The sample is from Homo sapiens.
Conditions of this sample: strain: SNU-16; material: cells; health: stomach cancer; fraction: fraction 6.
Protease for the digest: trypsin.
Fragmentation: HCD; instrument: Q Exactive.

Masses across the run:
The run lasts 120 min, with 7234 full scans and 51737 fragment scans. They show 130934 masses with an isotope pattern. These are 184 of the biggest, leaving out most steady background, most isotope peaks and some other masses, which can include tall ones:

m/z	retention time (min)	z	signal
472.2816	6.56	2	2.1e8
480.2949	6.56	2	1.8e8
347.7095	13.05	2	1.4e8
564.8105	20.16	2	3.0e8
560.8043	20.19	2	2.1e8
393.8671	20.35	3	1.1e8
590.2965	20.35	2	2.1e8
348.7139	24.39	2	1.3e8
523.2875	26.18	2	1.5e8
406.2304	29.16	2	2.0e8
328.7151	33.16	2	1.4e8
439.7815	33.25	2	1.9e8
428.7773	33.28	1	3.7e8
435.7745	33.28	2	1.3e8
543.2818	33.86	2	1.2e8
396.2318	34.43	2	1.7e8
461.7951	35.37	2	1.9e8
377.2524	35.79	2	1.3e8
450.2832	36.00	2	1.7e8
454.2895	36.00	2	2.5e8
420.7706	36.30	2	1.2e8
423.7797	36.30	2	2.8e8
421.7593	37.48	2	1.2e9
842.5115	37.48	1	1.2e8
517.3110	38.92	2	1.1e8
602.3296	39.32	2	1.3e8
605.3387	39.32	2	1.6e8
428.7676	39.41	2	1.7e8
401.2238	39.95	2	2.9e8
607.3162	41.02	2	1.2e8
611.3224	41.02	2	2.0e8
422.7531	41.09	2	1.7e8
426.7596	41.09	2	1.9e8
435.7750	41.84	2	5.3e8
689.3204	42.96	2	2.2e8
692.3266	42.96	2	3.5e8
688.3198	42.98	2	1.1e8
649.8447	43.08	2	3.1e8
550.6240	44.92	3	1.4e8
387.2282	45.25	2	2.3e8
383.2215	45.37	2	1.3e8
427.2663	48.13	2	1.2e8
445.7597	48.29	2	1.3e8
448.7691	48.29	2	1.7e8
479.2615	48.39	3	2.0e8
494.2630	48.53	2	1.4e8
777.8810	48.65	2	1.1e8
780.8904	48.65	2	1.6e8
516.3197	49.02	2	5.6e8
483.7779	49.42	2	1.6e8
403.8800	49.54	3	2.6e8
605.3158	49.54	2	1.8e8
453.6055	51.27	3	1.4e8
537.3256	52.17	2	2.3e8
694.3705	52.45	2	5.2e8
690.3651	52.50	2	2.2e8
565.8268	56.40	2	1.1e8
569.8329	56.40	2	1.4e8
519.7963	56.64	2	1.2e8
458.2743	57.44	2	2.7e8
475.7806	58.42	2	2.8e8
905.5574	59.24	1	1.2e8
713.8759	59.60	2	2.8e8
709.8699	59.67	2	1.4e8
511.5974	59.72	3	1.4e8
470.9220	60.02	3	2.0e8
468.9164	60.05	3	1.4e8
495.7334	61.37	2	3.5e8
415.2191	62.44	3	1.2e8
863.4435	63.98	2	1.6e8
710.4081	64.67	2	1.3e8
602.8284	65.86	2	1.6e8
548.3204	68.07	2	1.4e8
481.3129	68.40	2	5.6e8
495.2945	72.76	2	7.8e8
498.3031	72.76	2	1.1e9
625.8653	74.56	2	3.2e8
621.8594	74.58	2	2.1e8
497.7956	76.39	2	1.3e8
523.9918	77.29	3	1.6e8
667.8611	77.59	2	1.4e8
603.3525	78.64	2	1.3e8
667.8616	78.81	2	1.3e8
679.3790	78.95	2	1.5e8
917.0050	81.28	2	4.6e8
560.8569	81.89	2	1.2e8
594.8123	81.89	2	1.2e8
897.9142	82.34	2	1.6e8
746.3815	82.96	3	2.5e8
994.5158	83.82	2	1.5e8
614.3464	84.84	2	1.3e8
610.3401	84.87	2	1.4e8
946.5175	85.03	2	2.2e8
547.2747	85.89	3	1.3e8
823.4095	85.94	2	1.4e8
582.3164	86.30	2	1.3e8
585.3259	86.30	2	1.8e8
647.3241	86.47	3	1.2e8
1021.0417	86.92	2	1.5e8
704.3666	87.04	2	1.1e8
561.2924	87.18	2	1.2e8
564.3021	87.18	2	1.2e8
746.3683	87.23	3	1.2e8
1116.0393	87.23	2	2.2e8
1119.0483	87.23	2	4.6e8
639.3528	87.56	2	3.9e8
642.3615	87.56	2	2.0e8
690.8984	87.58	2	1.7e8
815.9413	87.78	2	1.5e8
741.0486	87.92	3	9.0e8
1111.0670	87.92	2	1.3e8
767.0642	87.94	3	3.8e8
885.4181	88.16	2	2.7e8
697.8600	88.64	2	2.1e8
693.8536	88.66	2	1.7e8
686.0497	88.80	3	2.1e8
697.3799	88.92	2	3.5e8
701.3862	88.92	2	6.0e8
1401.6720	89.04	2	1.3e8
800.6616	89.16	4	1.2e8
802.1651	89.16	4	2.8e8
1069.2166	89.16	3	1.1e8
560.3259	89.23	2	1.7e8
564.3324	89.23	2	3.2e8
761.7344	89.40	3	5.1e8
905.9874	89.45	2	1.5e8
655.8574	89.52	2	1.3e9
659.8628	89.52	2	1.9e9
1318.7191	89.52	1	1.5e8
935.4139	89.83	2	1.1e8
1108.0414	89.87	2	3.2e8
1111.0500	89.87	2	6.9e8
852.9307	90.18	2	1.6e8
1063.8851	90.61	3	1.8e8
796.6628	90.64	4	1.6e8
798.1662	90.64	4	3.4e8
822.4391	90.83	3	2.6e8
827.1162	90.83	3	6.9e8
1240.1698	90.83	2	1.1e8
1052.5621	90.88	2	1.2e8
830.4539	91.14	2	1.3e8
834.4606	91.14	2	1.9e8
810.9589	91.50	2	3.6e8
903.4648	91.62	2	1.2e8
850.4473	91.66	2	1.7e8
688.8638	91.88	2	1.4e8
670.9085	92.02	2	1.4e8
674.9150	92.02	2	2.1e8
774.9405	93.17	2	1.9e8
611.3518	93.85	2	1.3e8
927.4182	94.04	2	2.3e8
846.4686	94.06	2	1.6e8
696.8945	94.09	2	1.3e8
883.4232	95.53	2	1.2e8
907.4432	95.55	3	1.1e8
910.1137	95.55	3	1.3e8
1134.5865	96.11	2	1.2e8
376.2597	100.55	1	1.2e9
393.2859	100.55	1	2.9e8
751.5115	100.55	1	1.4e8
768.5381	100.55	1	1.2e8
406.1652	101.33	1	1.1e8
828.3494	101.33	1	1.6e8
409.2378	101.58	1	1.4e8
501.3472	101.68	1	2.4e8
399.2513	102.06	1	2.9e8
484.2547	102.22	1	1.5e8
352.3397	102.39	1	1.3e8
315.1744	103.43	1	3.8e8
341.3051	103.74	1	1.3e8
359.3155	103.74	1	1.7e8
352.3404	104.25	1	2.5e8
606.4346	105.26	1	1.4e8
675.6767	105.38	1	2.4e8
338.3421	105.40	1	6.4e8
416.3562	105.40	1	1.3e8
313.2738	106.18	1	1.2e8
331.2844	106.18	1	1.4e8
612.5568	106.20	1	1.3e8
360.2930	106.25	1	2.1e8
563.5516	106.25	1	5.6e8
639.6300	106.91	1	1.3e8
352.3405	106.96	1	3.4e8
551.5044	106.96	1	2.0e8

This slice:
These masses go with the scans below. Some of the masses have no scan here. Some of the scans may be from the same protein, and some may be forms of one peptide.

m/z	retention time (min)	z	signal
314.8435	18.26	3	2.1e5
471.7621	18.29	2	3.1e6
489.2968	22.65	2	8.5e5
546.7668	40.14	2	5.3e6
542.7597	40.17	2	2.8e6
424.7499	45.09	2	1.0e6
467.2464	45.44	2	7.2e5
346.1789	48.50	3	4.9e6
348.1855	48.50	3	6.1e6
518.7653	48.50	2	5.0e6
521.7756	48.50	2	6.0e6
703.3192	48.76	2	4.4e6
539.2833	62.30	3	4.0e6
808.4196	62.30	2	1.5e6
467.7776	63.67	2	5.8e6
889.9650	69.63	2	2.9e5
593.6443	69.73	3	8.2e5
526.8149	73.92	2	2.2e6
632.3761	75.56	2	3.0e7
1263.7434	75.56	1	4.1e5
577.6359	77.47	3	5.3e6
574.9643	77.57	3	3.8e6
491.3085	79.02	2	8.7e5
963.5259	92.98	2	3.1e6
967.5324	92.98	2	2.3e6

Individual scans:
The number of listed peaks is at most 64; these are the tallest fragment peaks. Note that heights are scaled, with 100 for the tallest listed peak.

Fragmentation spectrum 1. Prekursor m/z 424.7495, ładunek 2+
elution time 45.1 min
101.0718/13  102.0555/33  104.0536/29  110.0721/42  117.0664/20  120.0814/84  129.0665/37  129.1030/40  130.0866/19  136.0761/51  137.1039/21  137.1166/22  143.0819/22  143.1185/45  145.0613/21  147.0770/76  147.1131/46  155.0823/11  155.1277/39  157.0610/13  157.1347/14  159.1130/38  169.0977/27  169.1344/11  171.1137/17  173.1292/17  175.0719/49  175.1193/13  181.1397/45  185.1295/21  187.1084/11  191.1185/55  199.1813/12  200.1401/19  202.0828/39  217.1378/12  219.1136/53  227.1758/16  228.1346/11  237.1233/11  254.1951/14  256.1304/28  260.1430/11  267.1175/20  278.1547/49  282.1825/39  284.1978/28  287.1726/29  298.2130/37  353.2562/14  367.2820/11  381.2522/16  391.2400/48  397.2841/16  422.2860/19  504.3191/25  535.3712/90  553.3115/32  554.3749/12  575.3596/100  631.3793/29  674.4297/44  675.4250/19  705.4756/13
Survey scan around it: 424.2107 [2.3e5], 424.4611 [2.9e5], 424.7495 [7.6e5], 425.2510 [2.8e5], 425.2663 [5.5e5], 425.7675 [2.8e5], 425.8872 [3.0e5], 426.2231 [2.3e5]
Fragment annotation:
m/z 147.11: y1
m/z 278.15: y2
m/z 391.24: y3
m/z 504.32: y4
m/z 575.36: y5
m/z 674.43: y6
m/z 175.07: b2
m/z 129.10: y1-H2O
m/z 130.09: y1-NH3
m/z 260.14: y2-H2O
m/z 157.06: b2-H2O
m/z 256.13: b3-H2O
m/z 147.08: a2
m/z 284.20: int VAI
m/z 298.21: int AIL
m/z 397.28: int VAIL
m/z 104.05: imm M
Matches: {"SSVAILMK": "99%"}
From: Unconventional myosin-Ia (MYO1A, Q9UBC5)

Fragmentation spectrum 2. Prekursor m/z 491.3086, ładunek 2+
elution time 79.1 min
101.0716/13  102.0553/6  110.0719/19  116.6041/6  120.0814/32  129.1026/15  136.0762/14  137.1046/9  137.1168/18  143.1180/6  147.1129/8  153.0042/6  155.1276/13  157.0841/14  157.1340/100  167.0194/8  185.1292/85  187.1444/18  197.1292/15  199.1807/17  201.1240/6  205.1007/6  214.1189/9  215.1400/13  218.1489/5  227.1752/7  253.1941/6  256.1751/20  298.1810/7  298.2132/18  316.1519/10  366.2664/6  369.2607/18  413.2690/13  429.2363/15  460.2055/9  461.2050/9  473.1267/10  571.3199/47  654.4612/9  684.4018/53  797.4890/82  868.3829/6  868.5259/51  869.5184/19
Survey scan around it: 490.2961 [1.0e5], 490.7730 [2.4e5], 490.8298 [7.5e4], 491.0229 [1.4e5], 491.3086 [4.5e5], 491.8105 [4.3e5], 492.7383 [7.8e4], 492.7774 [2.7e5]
Fragment annotation: none made
Matches: not identified

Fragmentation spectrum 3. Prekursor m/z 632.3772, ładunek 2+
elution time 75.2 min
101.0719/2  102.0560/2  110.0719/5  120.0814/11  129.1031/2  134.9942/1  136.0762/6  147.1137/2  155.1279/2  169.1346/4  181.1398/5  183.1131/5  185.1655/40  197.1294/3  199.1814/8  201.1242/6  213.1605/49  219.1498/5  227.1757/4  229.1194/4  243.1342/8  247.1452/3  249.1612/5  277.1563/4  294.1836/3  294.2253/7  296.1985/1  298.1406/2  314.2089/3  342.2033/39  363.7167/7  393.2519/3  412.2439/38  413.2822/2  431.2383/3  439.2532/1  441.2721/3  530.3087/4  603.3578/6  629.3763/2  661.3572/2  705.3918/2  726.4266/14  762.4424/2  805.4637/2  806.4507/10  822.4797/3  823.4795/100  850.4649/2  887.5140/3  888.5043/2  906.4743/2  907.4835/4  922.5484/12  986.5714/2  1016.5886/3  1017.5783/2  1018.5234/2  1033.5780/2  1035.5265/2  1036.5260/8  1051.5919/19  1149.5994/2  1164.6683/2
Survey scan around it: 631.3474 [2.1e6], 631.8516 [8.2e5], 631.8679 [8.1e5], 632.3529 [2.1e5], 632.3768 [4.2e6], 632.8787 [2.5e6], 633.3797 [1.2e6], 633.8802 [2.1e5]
Fragment annotation:
m/z 181.14: y1
m/z 431.24: y3
m/z 530.31: y4
m/z 629.38: y5
m/z 726.43: y6
m/z 363.72: y6^2
m/z 823.48: y7
m/z 412.24: y7^2
m/z 922.55: y8
m/z 1051.59: y9
m/z 1164.67: y10
m/z 213.16: b2
m/z 342.20: b3
m/z 441.27: b4
m/z 805.46: y7-H2O
m/z 806.45: y7-NH3
m/z 1033.58: y9-H2O
m/z 185.17: a2
m/z 314.21: a3
m/z 169.13: int VP-CO
m/z 197.13: int VP
m/z 201.12: int EV-CO
m/z 229.12: int EV
m/z 243.13: int LE
m/z 294.18: int VPP
m/z 296.20: int PVV
m/z 393.25: int VPPV
m/z 439.25: int LEVP
m/z 102.06: imm E
m/z 136.08: imm Y
Matches: {"VLEVPPVVYSR[Label:13C(6)]": "99%"}
From: Cytosolic acyl coenzyme A thioester hydrolase (ACOT7, O00154)

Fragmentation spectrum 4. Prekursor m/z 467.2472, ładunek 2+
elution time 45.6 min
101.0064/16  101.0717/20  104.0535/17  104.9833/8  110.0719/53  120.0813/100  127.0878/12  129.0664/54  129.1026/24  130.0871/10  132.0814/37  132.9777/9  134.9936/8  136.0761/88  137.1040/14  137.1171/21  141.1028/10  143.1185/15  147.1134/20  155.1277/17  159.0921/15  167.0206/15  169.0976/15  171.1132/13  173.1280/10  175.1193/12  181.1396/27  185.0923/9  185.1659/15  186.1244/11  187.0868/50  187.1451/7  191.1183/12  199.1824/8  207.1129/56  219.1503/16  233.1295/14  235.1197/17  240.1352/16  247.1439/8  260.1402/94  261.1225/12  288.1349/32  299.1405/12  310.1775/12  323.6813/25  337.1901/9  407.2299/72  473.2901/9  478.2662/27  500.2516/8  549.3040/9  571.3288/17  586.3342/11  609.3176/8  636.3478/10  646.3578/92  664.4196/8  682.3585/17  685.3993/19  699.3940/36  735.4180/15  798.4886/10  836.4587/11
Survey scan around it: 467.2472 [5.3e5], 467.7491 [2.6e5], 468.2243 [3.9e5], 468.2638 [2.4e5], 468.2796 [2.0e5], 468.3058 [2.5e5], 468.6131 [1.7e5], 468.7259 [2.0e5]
Fragment annotation:
m/z 147.11: y1
m/z 310.18: y2
m/z 407.23: y3
m/z 478.27: y4
m/z 549.30: y5
m/z 646.36: y6
m/z 323.68: y6^2
m/z 288.13: b2
m/z 129.10: y1-H2O
m/z 130.09: y1-NH3
m/z 260.14: a2
m/z 240.14: int PAA
m/z 337.19: int PAAP
m/z 500.25: int PAAPY
m/z 136.08: imm Y
m/z 159.09: imm W
Matches: {"TWPAAPYK": "99%"}
From: Unconventional myosin-Ia (MYO1A, Q9UBC5)

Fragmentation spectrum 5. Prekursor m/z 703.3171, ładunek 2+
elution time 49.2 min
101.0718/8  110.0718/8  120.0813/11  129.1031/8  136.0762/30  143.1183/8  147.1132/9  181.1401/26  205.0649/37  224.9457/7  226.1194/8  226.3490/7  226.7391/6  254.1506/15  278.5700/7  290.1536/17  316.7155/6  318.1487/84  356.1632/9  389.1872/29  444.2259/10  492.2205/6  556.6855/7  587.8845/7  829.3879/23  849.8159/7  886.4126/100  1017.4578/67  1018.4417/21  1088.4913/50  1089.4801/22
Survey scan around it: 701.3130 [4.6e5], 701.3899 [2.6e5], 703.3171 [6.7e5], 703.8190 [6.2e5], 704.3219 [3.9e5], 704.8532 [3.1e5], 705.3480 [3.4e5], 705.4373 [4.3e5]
Fragment annotation:
m/z 886.41: y8
m/z 1017.46: y9
m/z 1088.49: y10
m/z 205.06: b2
m/z 318.15: b3
m/z 389.19: b4
m/z 254.15: b3-CH4SO
m/z 290.15: a3
m/z 110.07: imm H
m/z 136.08: imm Y
Matches: {"M[Oxidation]GLAMEHGGSYAR[Label:13C(6)15N(4)]": "75%", "another sequence or form": "25%"}
From: Plasmalemma vesicle-associated protein (PLVAP, Q9BX97), if the peptide is right

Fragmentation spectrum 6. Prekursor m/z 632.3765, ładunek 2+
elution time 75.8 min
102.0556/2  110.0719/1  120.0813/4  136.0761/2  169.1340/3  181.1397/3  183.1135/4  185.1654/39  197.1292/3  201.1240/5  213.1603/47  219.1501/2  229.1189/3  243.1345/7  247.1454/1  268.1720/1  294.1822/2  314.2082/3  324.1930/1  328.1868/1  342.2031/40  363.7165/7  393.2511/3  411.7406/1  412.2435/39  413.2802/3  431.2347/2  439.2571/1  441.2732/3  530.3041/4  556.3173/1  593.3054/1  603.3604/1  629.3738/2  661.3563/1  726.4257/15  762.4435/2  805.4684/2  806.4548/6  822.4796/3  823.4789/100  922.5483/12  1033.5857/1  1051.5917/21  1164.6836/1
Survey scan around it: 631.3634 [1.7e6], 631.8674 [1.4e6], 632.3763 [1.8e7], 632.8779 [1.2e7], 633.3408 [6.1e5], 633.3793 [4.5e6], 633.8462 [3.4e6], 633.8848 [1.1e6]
Same precursor as scan 3. The peaks in common include that scan's y5, y6, y6^2, y7, y7^2, y8, y9 and y10.
Fragment annotation:
m/z 181.14: y1
m/z 268.17: y2
m/z 431.23: y3
m/z 530.30: y4
m/z 629.37: y5
m/z 726.43: y6
m/z 363.72: y6^2
m/z 823.48: y7
m/z 412.24: y7^2
m/z 922.55: y8
m/z 1051.59: y9
m/z 1164.68: y10
m/z 213.16: b2
m/z 342.20: b3
m/z 441.27: b4
m/z 805.47: y7-H2O
m/z 806.45: y7-NH3
m/z 1033.59: y9-H2O
m/z 324.19: b3-H2O
m/z 185.17: a2
m/z 314.21: a3
m/z 413.28: a4
m/z 169.13: int VP-CO
m/z 197.13: int VP
m/z 201.12: int EV-CO
m/z 229.12: int EV
m/z 243.13: int LE
m/z 294.18: int VPP
m/z 393.25: int VPPV
m/z 439.26: int LEVP
m/z 556.32: int PPVVY
m/z 102.06: imm E
m/z 136.08: imm Y
Matches: {"VLEVPPVVYSR[Label:13C(6)]": "99%"}
From: Cytosolic acyl coenzyme A thioester hydrolase (ACOT7, O00154)

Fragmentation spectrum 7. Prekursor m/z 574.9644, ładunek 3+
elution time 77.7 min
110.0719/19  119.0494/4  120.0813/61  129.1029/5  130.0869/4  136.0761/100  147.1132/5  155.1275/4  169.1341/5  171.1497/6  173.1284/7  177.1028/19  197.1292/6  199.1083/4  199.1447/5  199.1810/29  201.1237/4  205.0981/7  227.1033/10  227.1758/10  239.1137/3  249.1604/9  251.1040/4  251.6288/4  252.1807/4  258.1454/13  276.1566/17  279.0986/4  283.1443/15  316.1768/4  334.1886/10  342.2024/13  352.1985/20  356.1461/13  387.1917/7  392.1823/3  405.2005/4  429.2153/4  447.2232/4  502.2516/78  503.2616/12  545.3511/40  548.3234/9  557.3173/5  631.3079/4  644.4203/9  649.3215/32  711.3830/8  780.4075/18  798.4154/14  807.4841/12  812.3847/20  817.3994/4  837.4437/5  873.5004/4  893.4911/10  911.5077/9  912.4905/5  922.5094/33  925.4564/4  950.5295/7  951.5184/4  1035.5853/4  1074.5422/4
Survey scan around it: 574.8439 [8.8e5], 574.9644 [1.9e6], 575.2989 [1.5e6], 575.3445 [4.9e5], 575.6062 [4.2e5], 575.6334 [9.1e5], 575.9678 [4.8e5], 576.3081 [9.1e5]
Fragment annotation:
m/z 147.11: y1
m/z 276.16: y2
m/z 405.20: y3
m/z 502.25: y4
m/z 251.63: y4^2
m/z 649.32: y5
m/z 812.38: y6
m/z 352.20: b3
m/z 548.32: b5
m/z 711.38: b6
m/z 798.42: b7
m/z 911.51: b8
m/z 129.10: y1-H2O
m/z 130.09: y1-NH3
m/z 258.15: y2-H2O
m/z 387.19: y3-H2O
m/z 631.31: y5-H2O
m/z 197.13: b2-H2O
m/z 334.19: b3-H2O
m/z 780.41: b7-H2O
m/z 893.49: b8-H2O
m/z 173.13: int SL-CO
m/z 199.11: int PE-CO
m/z 201.12: int SL
m/z 227.10: int PE
m/z 239.11: int TH
m/z 251.10: int YS
m/z 356.15: int PEE
m/z 447.22: int PVYS
m/z 110.07: imm H
m/z 120.08: imm F
m/z 136.08: imm Y
Matches: {"ITHPVYSLYFPEEK": "99%"}
From: Translocation protein SEC63 homolog (SEC63, Q9UGP8)

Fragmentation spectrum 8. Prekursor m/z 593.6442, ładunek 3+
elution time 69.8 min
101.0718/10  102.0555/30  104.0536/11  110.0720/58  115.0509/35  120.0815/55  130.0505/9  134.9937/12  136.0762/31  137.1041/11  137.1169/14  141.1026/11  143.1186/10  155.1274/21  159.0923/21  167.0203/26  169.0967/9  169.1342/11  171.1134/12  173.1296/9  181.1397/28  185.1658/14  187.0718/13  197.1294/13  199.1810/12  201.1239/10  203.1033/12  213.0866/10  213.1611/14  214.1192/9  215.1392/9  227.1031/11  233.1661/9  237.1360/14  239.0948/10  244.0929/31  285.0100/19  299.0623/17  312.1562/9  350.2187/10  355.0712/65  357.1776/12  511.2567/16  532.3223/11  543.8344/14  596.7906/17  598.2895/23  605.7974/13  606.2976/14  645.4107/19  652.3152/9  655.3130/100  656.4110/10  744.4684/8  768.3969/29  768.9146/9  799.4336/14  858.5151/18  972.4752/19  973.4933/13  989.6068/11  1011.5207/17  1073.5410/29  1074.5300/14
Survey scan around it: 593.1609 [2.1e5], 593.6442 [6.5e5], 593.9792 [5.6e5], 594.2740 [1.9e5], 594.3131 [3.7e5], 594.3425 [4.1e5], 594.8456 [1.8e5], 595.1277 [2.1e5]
Fragment annotation:
m/z 181.14: y1
m/z 511.26: y4
m/z 598.29: y5
m/z 655.31: y6
m/z 768.40: y7
m/z 972.48: y9
m/z 1073.54: y10
m/z 605.80: y11^2
m/z 115.05: b2
m/z 244.09: b3
m/z 357.18: b4
m/z 1011.52: b10
m/z 596.79: y11-H2O^2
m/z 143.12: int LG-CO
m/z 171.11: int LG
m/z 185.17: int LV-CO
m/z 187.07: int GE
m/z 213.16: int LV
m/z 237.14: int VH
m/z 350.22: int LVH
m/z 101.07: imm Q
m/z 102.06: imm E
m/z 110.07: imm H
m/z 120.08: imm F
m/z 606.30: y11^2+i
Matches: {"GGELLVHTGFLGSSQDR[Label:13C(6)]": "99%"}
From: Type-1 angiotensin II receptor-associated protein (AGTRAP, Q6RW13)

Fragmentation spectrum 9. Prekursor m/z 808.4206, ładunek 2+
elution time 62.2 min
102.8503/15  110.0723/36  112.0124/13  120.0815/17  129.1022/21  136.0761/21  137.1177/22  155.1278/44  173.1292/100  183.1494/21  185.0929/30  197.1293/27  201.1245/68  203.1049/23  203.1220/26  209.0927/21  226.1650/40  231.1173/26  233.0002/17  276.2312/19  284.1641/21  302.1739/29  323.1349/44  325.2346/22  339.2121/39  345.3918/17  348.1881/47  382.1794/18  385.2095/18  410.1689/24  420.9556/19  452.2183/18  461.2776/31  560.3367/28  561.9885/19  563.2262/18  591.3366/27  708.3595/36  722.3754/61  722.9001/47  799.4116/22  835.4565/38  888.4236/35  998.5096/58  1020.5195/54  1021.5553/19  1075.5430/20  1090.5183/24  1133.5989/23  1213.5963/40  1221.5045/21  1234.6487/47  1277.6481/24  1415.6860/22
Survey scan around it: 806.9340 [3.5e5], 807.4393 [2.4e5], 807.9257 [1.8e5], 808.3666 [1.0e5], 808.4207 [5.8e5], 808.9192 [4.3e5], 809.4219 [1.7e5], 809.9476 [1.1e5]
Fragment annotation:
m/z 155.13: y1
m/z 226.17: y2
m/z 325.23: y3
m/z 591.34: y5
m/z 722.38: y6
m/z 835.46: y7
m/z 998.51: y8
m/z 1213.60: y10
m/z 708.36: y12^2
m/z 201.12: b2
m/z 302.17: b3
m/z 137.12: y1-H2O
m/z 284.16: b3-H2O
m/z 385.21: b4-H2O
m/z 173.13: a2
m/z 799.41: parent-H2O^2
m/z 185.09: int TT-H2O
m/z 203.10: int TT
m/z 110.07: imm H
m/z 136.08: imm Y
Matches: {"SLTTSQYLMHEVAK[Label:13C(6)15N(2)]": "99%"}
From: Constitutive coactivator of PPAR-gamma-like protein 1 (FAM120A, Q9NZB2)

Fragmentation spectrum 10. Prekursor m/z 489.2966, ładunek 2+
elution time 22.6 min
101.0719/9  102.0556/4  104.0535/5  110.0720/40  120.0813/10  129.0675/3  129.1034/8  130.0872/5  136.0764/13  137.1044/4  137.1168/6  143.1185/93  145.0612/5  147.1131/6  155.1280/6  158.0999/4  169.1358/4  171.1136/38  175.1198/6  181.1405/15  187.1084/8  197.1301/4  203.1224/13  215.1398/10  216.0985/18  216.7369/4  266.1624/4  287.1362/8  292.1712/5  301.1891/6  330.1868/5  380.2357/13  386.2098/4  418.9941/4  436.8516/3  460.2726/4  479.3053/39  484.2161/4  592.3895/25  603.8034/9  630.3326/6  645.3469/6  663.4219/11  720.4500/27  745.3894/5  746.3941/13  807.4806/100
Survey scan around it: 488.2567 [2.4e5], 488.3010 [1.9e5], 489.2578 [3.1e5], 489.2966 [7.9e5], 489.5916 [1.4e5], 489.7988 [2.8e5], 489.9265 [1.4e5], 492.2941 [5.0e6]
Fragment annotation:
m/z 181.14: y1
m/z 380.24: y3
m/z 479.31: y4
m/z 592.39: y5
m/z 663.42: y6
m/z 720.45: y7
m/z 807.48: y8
m/z 171.11: b2
m/z 292.17: y2-NH3
m/z 143.12: a2
m/z 129.07: int GA
m/z 145.06: int SG
m/z 187.11: int VS
m/z 216.10: int SGA
m/z 101.07: imm Q
Matches: {"AVSGAIVAQR[Label:13C(6)]": "99%"}
From: Pleckstrin homology domain-containing family A member 1 (PLEKHA1, Q9HB21)

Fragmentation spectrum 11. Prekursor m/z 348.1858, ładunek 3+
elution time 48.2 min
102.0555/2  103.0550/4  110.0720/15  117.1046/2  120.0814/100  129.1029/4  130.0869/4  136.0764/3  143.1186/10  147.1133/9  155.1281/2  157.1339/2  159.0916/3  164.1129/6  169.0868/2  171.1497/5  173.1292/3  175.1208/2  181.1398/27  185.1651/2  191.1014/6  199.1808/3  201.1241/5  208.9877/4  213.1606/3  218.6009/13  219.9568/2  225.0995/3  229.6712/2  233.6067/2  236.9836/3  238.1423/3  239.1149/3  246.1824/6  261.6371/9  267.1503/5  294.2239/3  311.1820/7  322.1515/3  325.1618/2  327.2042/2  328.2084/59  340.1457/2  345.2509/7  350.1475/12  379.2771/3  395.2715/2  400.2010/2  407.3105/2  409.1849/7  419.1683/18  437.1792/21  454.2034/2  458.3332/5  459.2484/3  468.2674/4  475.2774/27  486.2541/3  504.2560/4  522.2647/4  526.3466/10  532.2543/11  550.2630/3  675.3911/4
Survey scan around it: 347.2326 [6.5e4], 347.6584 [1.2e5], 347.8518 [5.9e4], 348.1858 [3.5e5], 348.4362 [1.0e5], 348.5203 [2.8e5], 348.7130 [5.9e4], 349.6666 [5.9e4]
Fragment annotation:
m/z 181.14: y1
m/z 328.21: y2
m/z 475.28: y3
m/z 238.14: y3^2
m/z 675.39: y5
m/z 164.11: y1-NH3
m/z 311.18: y2-NH3
m/z 350.15: b3-H2O
m/z 437.18: b4-H2O
m/z 550.26: b5-H2O
m/z 102.06: a1
m/z 173.13: int SL-CO
m/z 201.12: int SL
m/z 225.10: int HS
m/z 239.11: int TH
m/z 110.07: imm H
m/z 120.08: imm F
Matches: {"ETHSLFFR[Label:13C(6)]": "95%"}
From: Dolichyl-diphosphooligosaccharide--protein glycosyltransferase 48 kDa subunit (DDOST, P39656)

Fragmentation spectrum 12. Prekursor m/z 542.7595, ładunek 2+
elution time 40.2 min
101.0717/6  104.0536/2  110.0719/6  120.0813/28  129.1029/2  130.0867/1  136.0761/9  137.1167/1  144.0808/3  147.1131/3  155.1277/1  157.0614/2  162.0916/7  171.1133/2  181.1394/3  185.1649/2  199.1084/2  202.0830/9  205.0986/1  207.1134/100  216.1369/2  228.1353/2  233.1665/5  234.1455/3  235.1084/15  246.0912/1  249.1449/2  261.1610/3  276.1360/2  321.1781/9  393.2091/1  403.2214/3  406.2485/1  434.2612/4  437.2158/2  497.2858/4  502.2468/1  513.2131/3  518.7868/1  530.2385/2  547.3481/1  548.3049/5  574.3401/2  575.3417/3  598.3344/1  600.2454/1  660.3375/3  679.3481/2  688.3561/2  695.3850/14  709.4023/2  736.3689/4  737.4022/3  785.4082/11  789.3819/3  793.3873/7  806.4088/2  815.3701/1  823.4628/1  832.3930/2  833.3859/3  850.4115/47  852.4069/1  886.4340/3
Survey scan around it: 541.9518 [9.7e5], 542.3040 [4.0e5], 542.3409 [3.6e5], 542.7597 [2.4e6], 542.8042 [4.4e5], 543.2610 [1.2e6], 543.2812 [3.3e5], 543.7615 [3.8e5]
Fragment annotation:
m/z 147.11: y1
m/z 234.15: y2
m/z 321.18: y3
m/z 434.26: y4
m/z 548.30: y5
m/z 679.35: y6
m/z 736.37: y7
m/z 793.39: y8
m/z 850.41: y9
m/z 235.11: b2
m/z 129.10: y1-H2O
m/z 130.09: y1-NH3
m/z 216.14: y2-H2O
m/z 832.39: y9-H2O
m/z 833.39: y9-NH3
m/z 207.11: a2
m/z 205.10: int FG
m/z 228.14: int NL
m/z 246.09: int MN
m/z 104.05: imm M
m/z 120.08: imm F
Matches: {"SFGGGMNLSSK": "99%"}
From: Mitochondrial-processing peptidase subunit beta (PMPCB, O75439)

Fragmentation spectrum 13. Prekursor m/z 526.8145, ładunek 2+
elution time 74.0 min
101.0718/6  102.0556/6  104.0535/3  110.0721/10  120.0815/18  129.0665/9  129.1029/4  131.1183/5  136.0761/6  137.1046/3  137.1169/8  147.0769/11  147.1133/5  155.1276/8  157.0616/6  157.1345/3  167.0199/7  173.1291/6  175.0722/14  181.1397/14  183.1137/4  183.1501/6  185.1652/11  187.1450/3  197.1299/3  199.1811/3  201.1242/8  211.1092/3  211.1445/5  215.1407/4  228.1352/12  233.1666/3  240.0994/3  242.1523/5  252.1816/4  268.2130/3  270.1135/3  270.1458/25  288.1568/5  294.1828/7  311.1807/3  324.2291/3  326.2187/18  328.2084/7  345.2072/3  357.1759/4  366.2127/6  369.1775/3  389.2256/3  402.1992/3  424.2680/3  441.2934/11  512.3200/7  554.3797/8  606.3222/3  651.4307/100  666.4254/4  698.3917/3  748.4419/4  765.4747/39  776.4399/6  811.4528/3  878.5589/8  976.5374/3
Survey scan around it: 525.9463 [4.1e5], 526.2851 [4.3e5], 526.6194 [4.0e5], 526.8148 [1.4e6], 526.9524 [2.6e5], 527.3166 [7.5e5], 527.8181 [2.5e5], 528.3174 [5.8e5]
Fragment annotation:
m/z 181.14: y1
m/z 328.21: y2
m/z 441.29: y3
m/z 554.38: y4
m/z 651.43: y5
m/z 326.22: y5^2
m/z 765.47: y6
m/z 878.56: y7
m/z 175.07: b2
m/z 288.16: b3
m/z 402.20: b4
m/z 311.18: y2-NH3
m/z 424.27: y3-NH3
m/z 748.44: y6-NH3
m/z 157.06: b2-H2O
m/z 270.15: b3-H2O
m/z 147.08: a2
m/z 173.13: int SL-CO
m/z 183.11: int SL-H2O
m/z 183.15: int PI-CO
m/z 201.12: int SL
m/z 211.14: int PI
m/z 228.14: int LN
m/z 324.23: int PIL
m/z 120.08: imm F
Matches: {"SSLNPILFR[Label:13C(6)]": "99%"}
From: Dolichyl-diphosphooligosaccharide--protein glycosyltransferase 48 kDa subunit (DDOST, P39656)

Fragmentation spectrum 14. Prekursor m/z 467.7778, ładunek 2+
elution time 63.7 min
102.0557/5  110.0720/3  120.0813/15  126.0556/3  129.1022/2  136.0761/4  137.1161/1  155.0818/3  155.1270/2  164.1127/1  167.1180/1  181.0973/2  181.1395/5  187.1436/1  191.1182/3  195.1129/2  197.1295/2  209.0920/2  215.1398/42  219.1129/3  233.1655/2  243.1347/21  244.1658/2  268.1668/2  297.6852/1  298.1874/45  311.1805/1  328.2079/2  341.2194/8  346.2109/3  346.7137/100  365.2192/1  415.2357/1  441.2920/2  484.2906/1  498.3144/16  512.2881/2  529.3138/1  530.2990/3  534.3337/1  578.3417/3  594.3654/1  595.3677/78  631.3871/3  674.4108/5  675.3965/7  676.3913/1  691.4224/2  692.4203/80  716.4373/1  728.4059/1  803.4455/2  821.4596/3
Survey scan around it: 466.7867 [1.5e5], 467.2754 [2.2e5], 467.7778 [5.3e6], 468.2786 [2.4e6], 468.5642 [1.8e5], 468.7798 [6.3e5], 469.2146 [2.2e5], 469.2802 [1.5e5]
Fragment annotation:
m/z 181.14: y1
m/z 328.21: y2
m/z 441.29: y3
m/z 498.31: y4
m/z 595.37: y5
m/z 298.19: y5^2
m/z 692.42: y6
m/z 346.71: y6^2
m/z 821.46: y7
m/z 243.13: b2
m/z 164.11: y1-NH3
m/z 311.18: y2-NH3
m/z 578.34: y5-NH3
m/z 675.40: y6-NH3
m/z 803.45: y7-H2O
m/z 215.14: a2
m/z 155.08: int PG
m/z 167.12: int PP-CO
m/z 195.11: int PP
m/z 268.17: int PGL
m/z 365.22: int PPGL
m/z 415.24: int PGLF
m/z 512.29: int PPGLF
m/z 102.06: imm E
m/z 120.08: imm F
Matches: {"IEPPGLFR[Label:13C(6)]": "99%"}
From: DNA topoisomerase 1 (TOP1, P11387) (or a close relative)

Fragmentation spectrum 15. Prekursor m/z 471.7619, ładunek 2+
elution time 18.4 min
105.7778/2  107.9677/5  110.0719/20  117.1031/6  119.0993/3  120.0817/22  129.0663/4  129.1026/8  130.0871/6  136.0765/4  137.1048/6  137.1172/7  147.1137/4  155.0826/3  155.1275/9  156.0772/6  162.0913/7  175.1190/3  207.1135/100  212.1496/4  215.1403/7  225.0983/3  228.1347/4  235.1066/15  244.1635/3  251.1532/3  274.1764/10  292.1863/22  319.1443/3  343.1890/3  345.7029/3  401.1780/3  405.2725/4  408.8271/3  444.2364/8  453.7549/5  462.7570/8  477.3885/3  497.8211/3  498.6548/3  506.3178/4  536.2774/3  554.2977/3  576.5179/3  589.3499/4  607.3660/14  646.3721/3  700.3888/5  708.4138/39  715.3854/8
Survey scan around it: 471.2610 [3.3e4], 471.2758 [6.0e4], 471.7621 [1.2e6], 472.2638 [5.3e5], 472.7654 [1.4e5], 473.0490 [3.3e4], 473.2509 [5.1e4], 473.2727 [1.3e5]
Fragment annotation:
m/z 155.13: y1
m/z 292.19: y2
m/z 405.27: y3
m/z 506.32: y4
m/z 607.37: y5
m/z 708.41: y6
m/z 235.11: b2
m/z 137.12: y1-H2O
m/z 274.18: y2-H2O
m/z 589.35: y5-H2O
m/z 345.70: y6-H2O^2
m/z 207.11: a2
m/z 462.76: parent-H2O^2
m/z 215.14: int TI
m/z 110.07: imm H
m/z 120.08: imm F
Matches: {"SFTTTIHK[Label:13C(6)15N(2)]": "99%"}
From: Mitotic spindle assembly checkpoint protein MAD2A (MAD2L1, Q13257)

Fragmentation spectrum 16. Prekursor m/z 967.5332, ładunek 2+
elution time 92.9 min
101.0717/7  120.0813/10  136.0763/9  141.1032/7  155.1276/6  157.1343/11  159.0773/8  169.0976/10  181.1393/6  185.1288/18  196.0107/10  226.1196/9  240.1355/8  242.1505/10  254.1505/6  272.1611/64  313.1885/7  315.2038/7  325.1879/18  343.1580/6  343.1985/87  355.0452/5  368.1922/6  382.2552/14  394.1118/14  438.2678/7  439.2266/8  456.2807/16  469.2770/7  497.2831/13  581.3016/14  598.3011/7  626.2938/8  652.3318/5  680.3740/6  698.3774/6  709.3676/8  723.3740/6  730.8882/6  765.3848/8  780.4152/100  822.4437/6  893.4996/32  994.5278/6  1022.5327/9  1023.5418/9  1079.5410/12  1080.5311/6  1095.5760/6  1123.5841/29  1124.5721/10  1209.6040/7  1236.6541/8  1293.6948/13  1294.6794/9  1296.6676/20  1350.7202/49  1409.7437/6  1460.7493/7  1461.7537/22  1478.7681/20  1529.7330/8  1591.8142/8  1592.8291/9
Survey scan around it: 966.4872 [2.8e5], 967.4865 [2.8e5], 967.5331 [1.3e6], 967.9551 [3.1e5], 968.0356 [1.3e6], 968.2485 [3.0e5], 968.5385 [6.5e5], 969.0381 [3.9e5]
Fragment annotation:
m/z 155.13: y1
m/z 382.26: y4
m/z 497.28: y5
m/z 780.42: y7
m/z 893.50: y8
m/z 1022.53: y9
m/z 1123.58: y10
m/z 1293.69: y12
m/z 1350.72: y13
m/z 1478.77: y14
m/z 159.08: b2
m/z 272.16: b3
m/z 343.20: b4
m/z 456.28: b5
m/z 698.38: b8
m/z 1460.75: y14-H2O
m/z 1461.75: y14-NH3
m/z 730.89: y14-H2O^2
m/z 254.15: b3-H2O
m/z 325.19: b4-H2O
m/z 438.27: b5-H2O
m/z 680.37: b8-H2O
m/z 1023.54: b11-H2O
m/z 1591.81: b16-H2O
m/z 315.20: a4
m/z 157.13: int AI-CO
m/z 185.13: int AI
m/z 242.15: int IQ
m/z 313.19: int AIQ
m/z 626.29: int PWDGGL
m/z 101.07: imm Q
m/z 1592.83: b16-H2O+i
Matches: {"SAIAIQGGLTELPWDGGLK[Label:13C(6)15N(2)]": "99%"}
From: Glycerol-3-phosphate acyltransferase 3 (GPAT3, Q53EU6)

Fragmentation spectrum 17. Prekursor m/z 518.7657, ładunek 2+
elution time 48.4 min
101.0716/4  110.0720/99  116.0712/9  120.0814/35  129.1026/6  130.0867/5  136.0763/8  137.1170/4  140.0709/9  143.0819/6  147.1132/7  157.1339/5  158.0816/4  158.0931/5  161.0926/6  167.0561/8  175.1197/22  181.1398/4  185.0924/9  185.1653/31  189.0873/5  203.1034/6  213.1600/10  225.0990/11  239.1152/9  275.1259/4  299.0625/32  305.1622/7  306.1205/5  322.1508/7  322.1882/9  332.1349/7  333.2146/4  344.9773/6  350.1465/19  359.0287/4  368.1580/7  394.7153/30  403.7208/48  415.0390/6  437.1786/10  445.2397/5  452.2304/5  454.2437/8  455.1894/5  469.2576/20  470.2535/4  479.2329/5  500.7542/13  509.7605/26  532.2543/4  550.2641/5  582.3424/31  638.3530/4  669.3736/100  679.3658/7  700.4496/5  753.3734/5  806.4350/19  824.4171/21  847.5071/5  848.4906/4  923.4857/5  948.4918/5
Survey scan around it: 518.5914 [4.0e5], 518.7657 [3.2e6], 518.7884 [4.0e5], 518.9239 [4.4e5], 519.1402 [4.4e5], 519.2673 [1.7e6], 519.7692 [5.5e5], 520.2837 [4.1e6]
Compared with scan 11, this peptide measures about 6.02 Da lighter. Moved by the same mass: scan 11's y1 to 175.12, y2 to 322.19, y3 to 469.26, y5 to 669.37.
Fragment annotation:
m/z 175.12: y1
m/z 322.19: y2
m/z 469.26: y3
m/z 582.34: y4
m/z 669.37: y5
m/z 806.44: y6
m/z 403.72: y6^2
m/z 454.24: y7^2
m/z 368.16: b3
m/z 455.19: b4
m/z 158.09: y1-NH3
m/z 305.16: y2-NH3
m/z 452.23: y3-NH3
m/z 394.72: y6-H2O^2
m/z 445.24: y7-H2O^2
m/z 350.15: b3-H2O
m/z 437.18: b4-H2O
m/z 550.26: b5-H2O
m/z 203.10: a2
m/z 509.76: parent-H2O^2
m/z 225.10: int HS
m/z 239.12: int TH
m/z 110.07: imm H
m/z 120.08: imm F
Matches: {"ETHSLFFR": "99%"}
From: Dolichyl-diphosphooligosaccharide--protein glycosyltransferase 48 kDa subunit (DDOST, P39656)

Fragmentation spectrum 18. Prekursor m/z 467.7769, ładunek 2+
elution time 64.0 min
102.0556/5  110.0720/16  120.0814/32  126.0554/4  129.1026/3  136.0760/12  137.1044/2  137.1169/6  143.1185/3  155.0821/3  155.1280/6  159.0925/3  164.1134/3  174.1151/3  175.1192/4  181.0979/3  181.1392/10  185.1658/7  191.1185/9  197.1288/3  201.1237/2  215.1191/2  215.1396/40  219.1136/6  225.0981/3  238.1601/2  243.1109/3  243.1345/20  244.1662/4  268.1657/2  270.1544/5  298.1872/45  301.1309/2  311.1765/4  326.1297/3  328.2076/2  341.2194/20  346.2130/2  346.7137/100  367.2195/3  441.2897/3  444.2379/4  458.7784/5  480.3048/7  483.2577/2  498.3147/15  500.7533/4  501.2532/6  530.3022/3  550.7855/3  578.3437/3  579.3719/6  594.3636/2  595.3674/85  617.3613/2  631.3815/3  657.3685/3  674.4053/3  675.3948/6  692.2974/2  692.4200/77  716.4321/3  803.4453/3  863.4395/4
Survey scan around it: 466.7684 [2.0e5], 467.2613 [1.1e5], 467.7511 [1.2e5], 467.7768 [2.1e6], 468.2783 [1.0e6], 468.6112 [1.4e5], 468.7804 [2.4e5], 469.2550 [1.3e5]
The same precursor as scan 14 and at about the same time. Shared peaks include scan 14's y1, y2, y3, y4, y5, y5^2, y6 and y6^2.
Fragment annotation:
m/z 181.14: y1
m/z 328.21: y2
m/z 441.29: y3
m/z 498.31: y4
m/z 595.37: y5
m/z 298.19: y5^2
m/z 692.42: y6
m/z 346.71: y6^2
m/z 243.13: b2
m/z 164.11: y1-NH3
m/z 480.30: y4-H2O
m/z 578.34: y5-NH3
m/z 675.39: y6-NH3
m/z 803.45: y7-H2O
m/z 215.14: a2
m/z 155.08: int PG
m/z 268.17: int PGL
m/z 102.06: imm E
m/z 120.08: imm F
Matches: {"IEPPGLFR[Label:13C(6)]": "99%"}
From: DNA topoisomerase 1 (TOP1, P11387) (or a close relative)

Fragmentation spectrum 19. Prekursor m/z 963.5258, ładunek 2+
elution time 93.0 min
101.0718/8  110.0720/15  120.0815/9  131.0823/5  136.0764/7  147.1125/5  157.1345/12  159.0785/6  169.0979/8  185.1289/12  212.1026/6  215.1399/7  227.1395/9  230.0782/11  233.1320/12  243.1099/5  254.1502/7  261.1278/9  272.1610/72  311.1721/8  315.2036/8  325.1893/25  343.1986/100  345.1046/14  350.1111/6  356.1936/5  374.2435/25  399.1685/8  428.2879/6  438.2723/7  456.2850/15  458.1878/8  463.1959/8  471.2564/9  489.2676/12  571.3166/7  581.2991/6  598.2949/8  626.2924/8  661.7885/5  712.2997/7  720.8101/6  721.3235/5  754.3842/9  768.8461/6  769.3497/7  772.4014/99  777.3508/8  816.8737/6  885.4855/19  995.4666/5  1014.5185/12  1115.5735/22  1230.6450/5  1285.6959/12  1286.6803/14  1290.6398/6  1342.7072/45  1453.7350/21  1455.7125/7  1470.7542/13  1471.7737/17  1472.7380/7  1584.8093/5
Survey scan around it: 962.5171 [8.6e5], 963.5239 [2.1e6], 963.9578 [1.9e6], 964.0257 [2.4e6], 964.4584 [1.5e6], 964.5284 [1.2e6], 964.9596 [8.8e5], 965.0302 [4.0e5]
Compared with scan 16, the neutral mass is about 8.01 Da lighter. Recurring here: scan 16's b2, b3, b4 and b5. Shifted by that mass: scan 16's y1 to 147.11, y4 to 374.24, y5 to 489.27, y7 to 772.40, y8 to 885.49.
Fragment annotation:
m/z 147.11: y1
m/z 374.24: y4
m/z 489.27: y5
m/z 772.40: y7
m/z 885.49: y8
m/z 1014.52: y9
m/z 1115.57: y10
m/z 1285.70: y12
m/z 1342.71: y13
m/z 1470.75: y14
m/z 159.08: b2
m/z 272.16: b3
m/z 343.20: b4
m/z 456.29: b5
m/z 471.26: y5-H2O
m/z 754.38: y7-H2O
m/z 1453.74: y14-NH3
m/z 254.15: b3-H2O
m/z 325.19: b4-H2O
m/z 438.27: b5-H2O
m/z 131.08: a2
m/z 315.20: a4
m/z 428.29: a5
m/z 157.13: int AI-CO
m/z 185.13: int AI
m/z 215.14: int LT
m/z 230.08: int DGG
m/z 243.11: int QGG
m/z 356.19: int IQGG
m/z 399.17: int PWD
m/z 626.29: int PWDGGL
m/z 101.07: imm Q
Matches: {"SAIAIQGGLTELPWDGGLK": "99%"}
From: Glycerol-3-phosphate acyltransferase 3 (GPAT3, Q53EU6)

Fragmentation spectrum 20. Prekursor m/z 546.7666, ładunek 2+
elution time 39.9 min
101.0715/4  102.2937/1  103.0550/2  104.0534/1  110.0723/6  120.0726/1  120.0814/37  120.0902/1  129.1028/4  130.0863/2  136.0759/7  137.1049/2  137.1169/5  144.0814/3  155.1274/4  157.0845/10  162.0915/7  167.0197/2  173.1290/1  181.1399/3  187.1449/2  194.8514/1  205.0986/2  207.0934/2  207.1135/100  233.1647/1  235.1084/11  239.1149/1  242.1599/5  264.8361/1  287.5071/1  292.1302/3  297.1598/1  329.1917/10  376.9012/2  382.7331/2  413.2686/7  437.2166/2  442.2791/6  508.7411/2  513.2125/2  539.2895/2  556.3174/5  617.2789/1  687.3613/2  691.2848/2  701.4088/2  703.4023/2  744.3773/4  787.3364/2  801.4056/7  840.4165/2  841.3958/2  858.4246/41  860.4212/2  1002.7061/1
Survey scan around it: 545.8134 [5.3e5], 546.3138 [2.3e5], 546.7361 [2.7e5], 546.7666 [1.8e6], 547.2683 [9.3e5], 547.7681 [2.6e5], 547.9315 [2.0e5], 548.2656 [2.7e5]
Compared with scan 12, this peptide measures about 8.01 Da heavier. Shared peaks include that scan's b2. Shifted by that mass: that scan's y1 to 155.13, y2 to 242.16, y3 to 329.19, y4 to 442.28, y5 to 556.32.
Fragment annotation:
m/z 155.13: y1
m/z 242.16: y2
m/z 329.19: y3
m/z 442.28: y4
m/z 556.32: y5
m/z 687.36: y6
m/z 744.38: y7
m/z 801.41: y8
m/z 858.42: y9
m/z 235.11: b2
m/z 292.13: b3
m/z 137.12: y1-H2O
m/z 539.29: y5-NH3
m/z 840.42: y9-H2O
m/z 841.40: y9-NH3
m/z 207.11: a2
m/z 205.10: int FG
m/z 104.05: imm M
m/z 120.08: imm F
Matches: {"SFGGGMNLSSK[Label:13C(6)15N(2)]": "99%"}
From: Mitochondrial-processing peptidase subunit beta (PMPCB, O75439)

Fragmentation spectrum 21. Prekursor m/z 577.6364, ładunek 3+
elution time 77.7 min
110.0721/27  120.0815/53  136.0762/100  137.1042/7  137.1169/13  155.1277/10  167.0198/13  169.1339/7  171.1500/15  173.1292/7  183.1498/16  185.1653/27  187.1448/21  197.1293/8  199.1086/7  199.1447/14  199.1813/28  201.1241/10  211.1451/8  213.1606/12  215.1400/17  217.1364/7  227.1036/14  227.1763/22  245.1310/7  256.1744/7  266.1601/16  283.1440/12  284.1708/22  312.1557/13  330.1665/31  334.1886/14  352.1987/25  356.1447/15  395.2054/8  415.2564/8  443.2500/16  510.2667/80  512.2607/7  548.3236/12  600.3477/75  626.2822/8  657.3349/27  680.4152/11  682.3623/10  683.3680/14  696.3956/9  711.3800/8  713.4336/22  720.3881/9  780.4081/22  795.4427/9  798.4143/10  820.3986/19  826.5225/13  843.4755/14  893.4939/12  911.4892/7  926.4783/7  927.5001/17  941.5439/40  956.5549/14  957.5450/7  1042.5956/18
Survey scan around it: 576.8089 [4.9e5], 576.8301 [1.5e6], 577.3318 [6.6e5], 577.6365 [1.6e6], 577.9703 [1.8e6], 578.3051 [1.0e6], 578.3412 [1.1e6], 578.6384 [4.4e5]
Compared with scan 7, this peptide measures about 8.02 Da heavier. Shared peaks include that scan's b3, b5, b6, b7 and b8. Moved by the same mass: scan 7's y1 to 155.13, y2 to 284.17, y4 to 510.27, y5 to 657.33, y6 to 820.40.
Fragment annotation:
m/z 155.13: y1
m/z 284.17: y2
m/z 510.27: y4
m/z 657.33: y5
m/z 820.40: y6
m/z 215.14: b2
m/z 352.20: b3
m/z 548.32: b5
m/z 711.38: b6
m/z 798.41: b7
m/z 911.49: b8
m/z 137.12: y1-H2O
m/z 266.16: y2-H2O
m/z 395.21: y3-H2O
m/z 197.13: b2-H2O
m/z 334.19: b3-H2O
m/z 780.41: b7-H2O
m/z 893.49: b8-H2O
m/z 187.14: a2
m/z 173.13: int SL-CO
m/z 199.11: int PE-CO
m/z 201.12: int SL
m/z 227.10: int PE
m/z 245.13: int FP
m/z 356.14: int PEE
m/z 110.07: imm H
m/z 120.08: imm F
m/z 136.08: imm Y
Matches: {"ITHPVYSLYFPEEK[Label:13C(6)15N(2)]": "99%"}
From: Translocation protein SEC63 homolog (SEC63, Q9UGP8)

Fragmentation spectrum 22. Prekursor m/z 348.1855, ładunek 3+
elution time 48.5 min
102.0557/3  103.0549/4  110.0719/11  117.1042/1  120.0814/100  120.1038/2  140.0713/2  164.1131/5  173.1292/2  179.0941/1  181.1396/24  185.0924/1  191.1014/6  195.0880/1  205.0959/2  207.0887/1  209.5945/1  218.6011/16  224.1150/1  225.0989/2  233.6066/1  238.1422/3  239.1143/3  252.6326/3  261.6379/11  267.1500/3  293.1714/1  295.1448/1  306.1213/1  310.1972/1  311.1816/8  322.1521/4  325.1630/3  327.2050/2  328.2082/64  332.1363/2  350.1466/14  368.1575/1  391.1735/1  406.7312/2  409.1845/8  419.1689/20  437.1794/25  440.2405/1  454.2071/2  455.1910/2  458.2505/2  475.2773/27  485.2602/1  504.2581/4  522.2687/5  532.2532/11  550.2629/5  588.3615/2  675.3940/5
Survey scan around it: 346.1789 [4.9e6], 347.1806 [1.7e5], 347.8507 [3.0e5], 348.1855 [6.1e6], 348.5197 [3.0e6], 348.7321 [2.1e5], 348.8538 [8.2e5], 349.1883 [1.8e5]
Same precursor as scan 11 and at about the same time. Recurring here: that scan's y1, y2, y3, y3^2 and y5.
Fragment annotation:
m/z 181.14: y1
m/z 328.21: y2
m/z 475.28: y3
m/z 238.14: y3^2
m/z 588.36: y4
m/z 675.39: y5
m/z 406.73: y6^2
m/z 368.16: b3
m/z 455.19: b4
m/z 164.11: y1-NH3
m/z 310.20: y2-H2O
m/z 311.18: y2-NH3
m/z 458.25: y3-NH3
m/z 350.15: b3-H2O
m/z 437.18: b4-H2O
m/z 550.26: b5-H2O
m/z 102.06: a1
m/z 207.09: int HS-H2O
m/z 225.10: int HS
m/z 239.11: int TH
m/z 267.15: int FF-CO
m/z 295.14: int FF
m/z 110.07: imm H
m/z 120.08: imm F
Matches: {"ETHSLFFR[Label:13C(6)]": "99%"}
From: Dolichyl-diphosphooligosaccharide--protein glycosyltransferase 48 kDa subunit (DDOST, P39656)

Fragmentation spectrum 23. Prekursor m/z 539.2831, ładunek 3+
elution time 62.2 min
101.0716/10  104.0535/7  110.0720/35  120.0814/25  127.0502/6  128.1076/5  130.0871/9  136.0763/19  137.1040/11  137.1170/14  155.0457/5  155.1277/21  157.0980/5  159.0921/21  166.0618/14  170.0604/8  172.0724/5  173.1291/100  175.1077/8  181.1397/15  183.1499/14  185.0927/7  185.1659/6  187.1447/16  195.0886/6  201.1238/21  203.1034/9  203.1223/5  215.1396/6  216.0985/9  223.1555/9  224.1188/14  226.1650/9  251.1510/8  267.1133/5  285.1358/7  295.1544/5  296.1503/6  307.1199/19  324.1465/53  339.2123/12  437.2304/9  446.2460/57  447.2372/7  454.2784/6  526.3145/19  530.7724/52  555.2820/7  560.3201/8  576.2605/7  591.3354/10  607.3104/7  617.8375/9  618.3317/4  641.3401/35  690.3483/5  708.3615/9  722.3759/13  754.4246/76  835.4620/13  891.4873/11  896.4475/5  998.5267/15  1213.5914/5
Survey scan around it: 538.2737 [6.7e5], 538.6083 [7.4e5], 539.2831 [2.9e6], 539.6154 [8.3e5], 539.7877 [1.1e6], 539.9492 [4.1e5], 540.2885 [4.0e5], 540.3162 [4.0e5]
The same neutral mass as scan 9, at another charge and at about the same time. The peaks in common include that scan's b2, y1, y2, y5, y6, y7, y8 and y12^2.
Fragment annotation:
m/z 155.13: y1
m/z 226.17: y2
m/z 454.28: y4
m/z 591.34: y5
m/z 722.38: y6
m/z 835.46: y7
m/z 998.53: y8
m/z 607.31: y10^2
m/z 708.36: y12^2
m/z 201.12: b2
m/z 137.12: y1-H2O
m/z 555.28: y9-NH3^2
m/z 173.13: a2
m/z 101.07: imm Q
m/z 104.05: imm M
m/z 110.07: imm H
m/z 136.08: imm Y
Matches: {"SLTTSQYLMHEVAK[Label:13C(6)15N(2)]": "99%"}
From: Constitutive coactivator of PPAR-gamma-like protein 1 (FAM120A, Q9NZB2)

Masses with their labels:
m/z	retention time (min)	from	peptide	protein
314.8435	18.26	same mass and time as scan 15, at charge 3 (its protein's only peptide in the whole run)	SFTTTIHK[Label:13C(6)15N(2)]	MAD2L1 (rests on one peptide)
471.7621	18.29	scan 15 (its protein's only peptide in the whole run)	SFTTTIHK[Label:13C(6)15N(2)]	MAD2L1 (rests on one peptide)
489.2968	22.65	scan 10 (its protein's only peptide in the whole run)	AVSGAIVAQR[Label:13C(6)]	PLEKHA1 (rests on one peptide)
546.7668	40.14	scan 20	SFGGGMNLSSK[Label:13C(6)15N(2)]	PMPCB
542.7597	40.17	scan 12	SFGGGMNLSSK	PMPCB
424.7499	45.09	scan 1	SSVAILMK	MYO1A
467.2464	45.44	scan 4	TWPAAPYK	MYO1A
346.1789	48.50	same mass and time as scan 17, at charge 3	ETHSLFFR	DDOST
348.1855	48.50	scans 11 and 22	ETHSLFFR[Label:13C(6)]	DDOST
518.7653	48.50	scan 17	ETHSLFFR	DDOST
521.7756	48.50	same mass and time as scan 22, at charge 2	ETHSLFFR[Label:13C(6)]	DDOST
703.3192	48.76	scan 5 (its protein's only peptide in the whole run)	M[Oxidation]GLAMEHGGSYAR[Label:13C(6)15N(4)] (uncertain)	PLVAP, if the peptide is right (rests on one peptide)
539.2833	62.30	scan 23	SLTTSQYLMHEVAK[Label:13C(6)15N(2)]	FAM120A
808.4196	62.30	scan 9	SLTTSQYLMHEVAK[Label:13C(6)15N(2)]	FAM120A
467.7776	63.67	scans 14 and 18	IEPPGLFR[Label:13C(6)]	TOP1 (or a close relative)
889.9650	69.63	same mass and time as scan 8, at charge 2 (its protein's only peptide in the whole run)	GGELLVHTGFLGSSQDR[Label:13C(6)]	AGTRAP (rests on one peptide)
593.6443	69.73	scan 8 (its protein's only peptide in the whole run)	GGELLVHTGFLGSSQDR[Label:13C(6)]	AGTRAP (rests on one peptide)
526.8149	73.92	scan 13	SSLNPILFR[Label:13C(6)]	DDOST
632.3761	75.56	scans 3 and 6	VLEVPPVVYSR[Label:13C(6)]	ACOT7
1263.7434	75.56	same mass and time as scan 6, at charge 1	VLEVPPVVYSR[Label:13C(6)]	ACOT7
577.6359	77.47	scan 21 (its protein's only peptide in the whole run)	ITHPVYSLYFPEEK[Label:13C(6)15N(2)]	SEC63 (rests on one peptide)
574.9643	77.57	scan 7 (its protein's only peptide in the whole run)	ITHPVYSLYFPEEK	SEC63 (rests on one peptide)
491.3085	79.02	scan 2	unassigned	-
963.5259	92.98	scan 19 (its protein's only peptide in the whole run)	SAIAIQGGLTELPWDGGLK	GPAT3 (rests on one peptide)
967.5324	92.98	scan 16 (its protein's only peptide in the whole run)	SAIAIQGGLTELPWDGGLK[Label:13C(6)15N(2)]	GPAT3 (rests on one peptide)

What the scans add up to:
- Scans 1 and 4: 2 peptides of Unconventional myosin-Ia (MYO1A, Q9UBC5). These scans cover residues 569-576 and 804-811 of its 1043 residues.
- Scans 11, 13, 17 and 22: 2 peptides of Dolichyl-diphosphooligosaccharide--protein glycosyltransferase 48 kDa subunit (DDOST, P39656). These scans cover residues 58-65 and 190-198 of its 456 residues.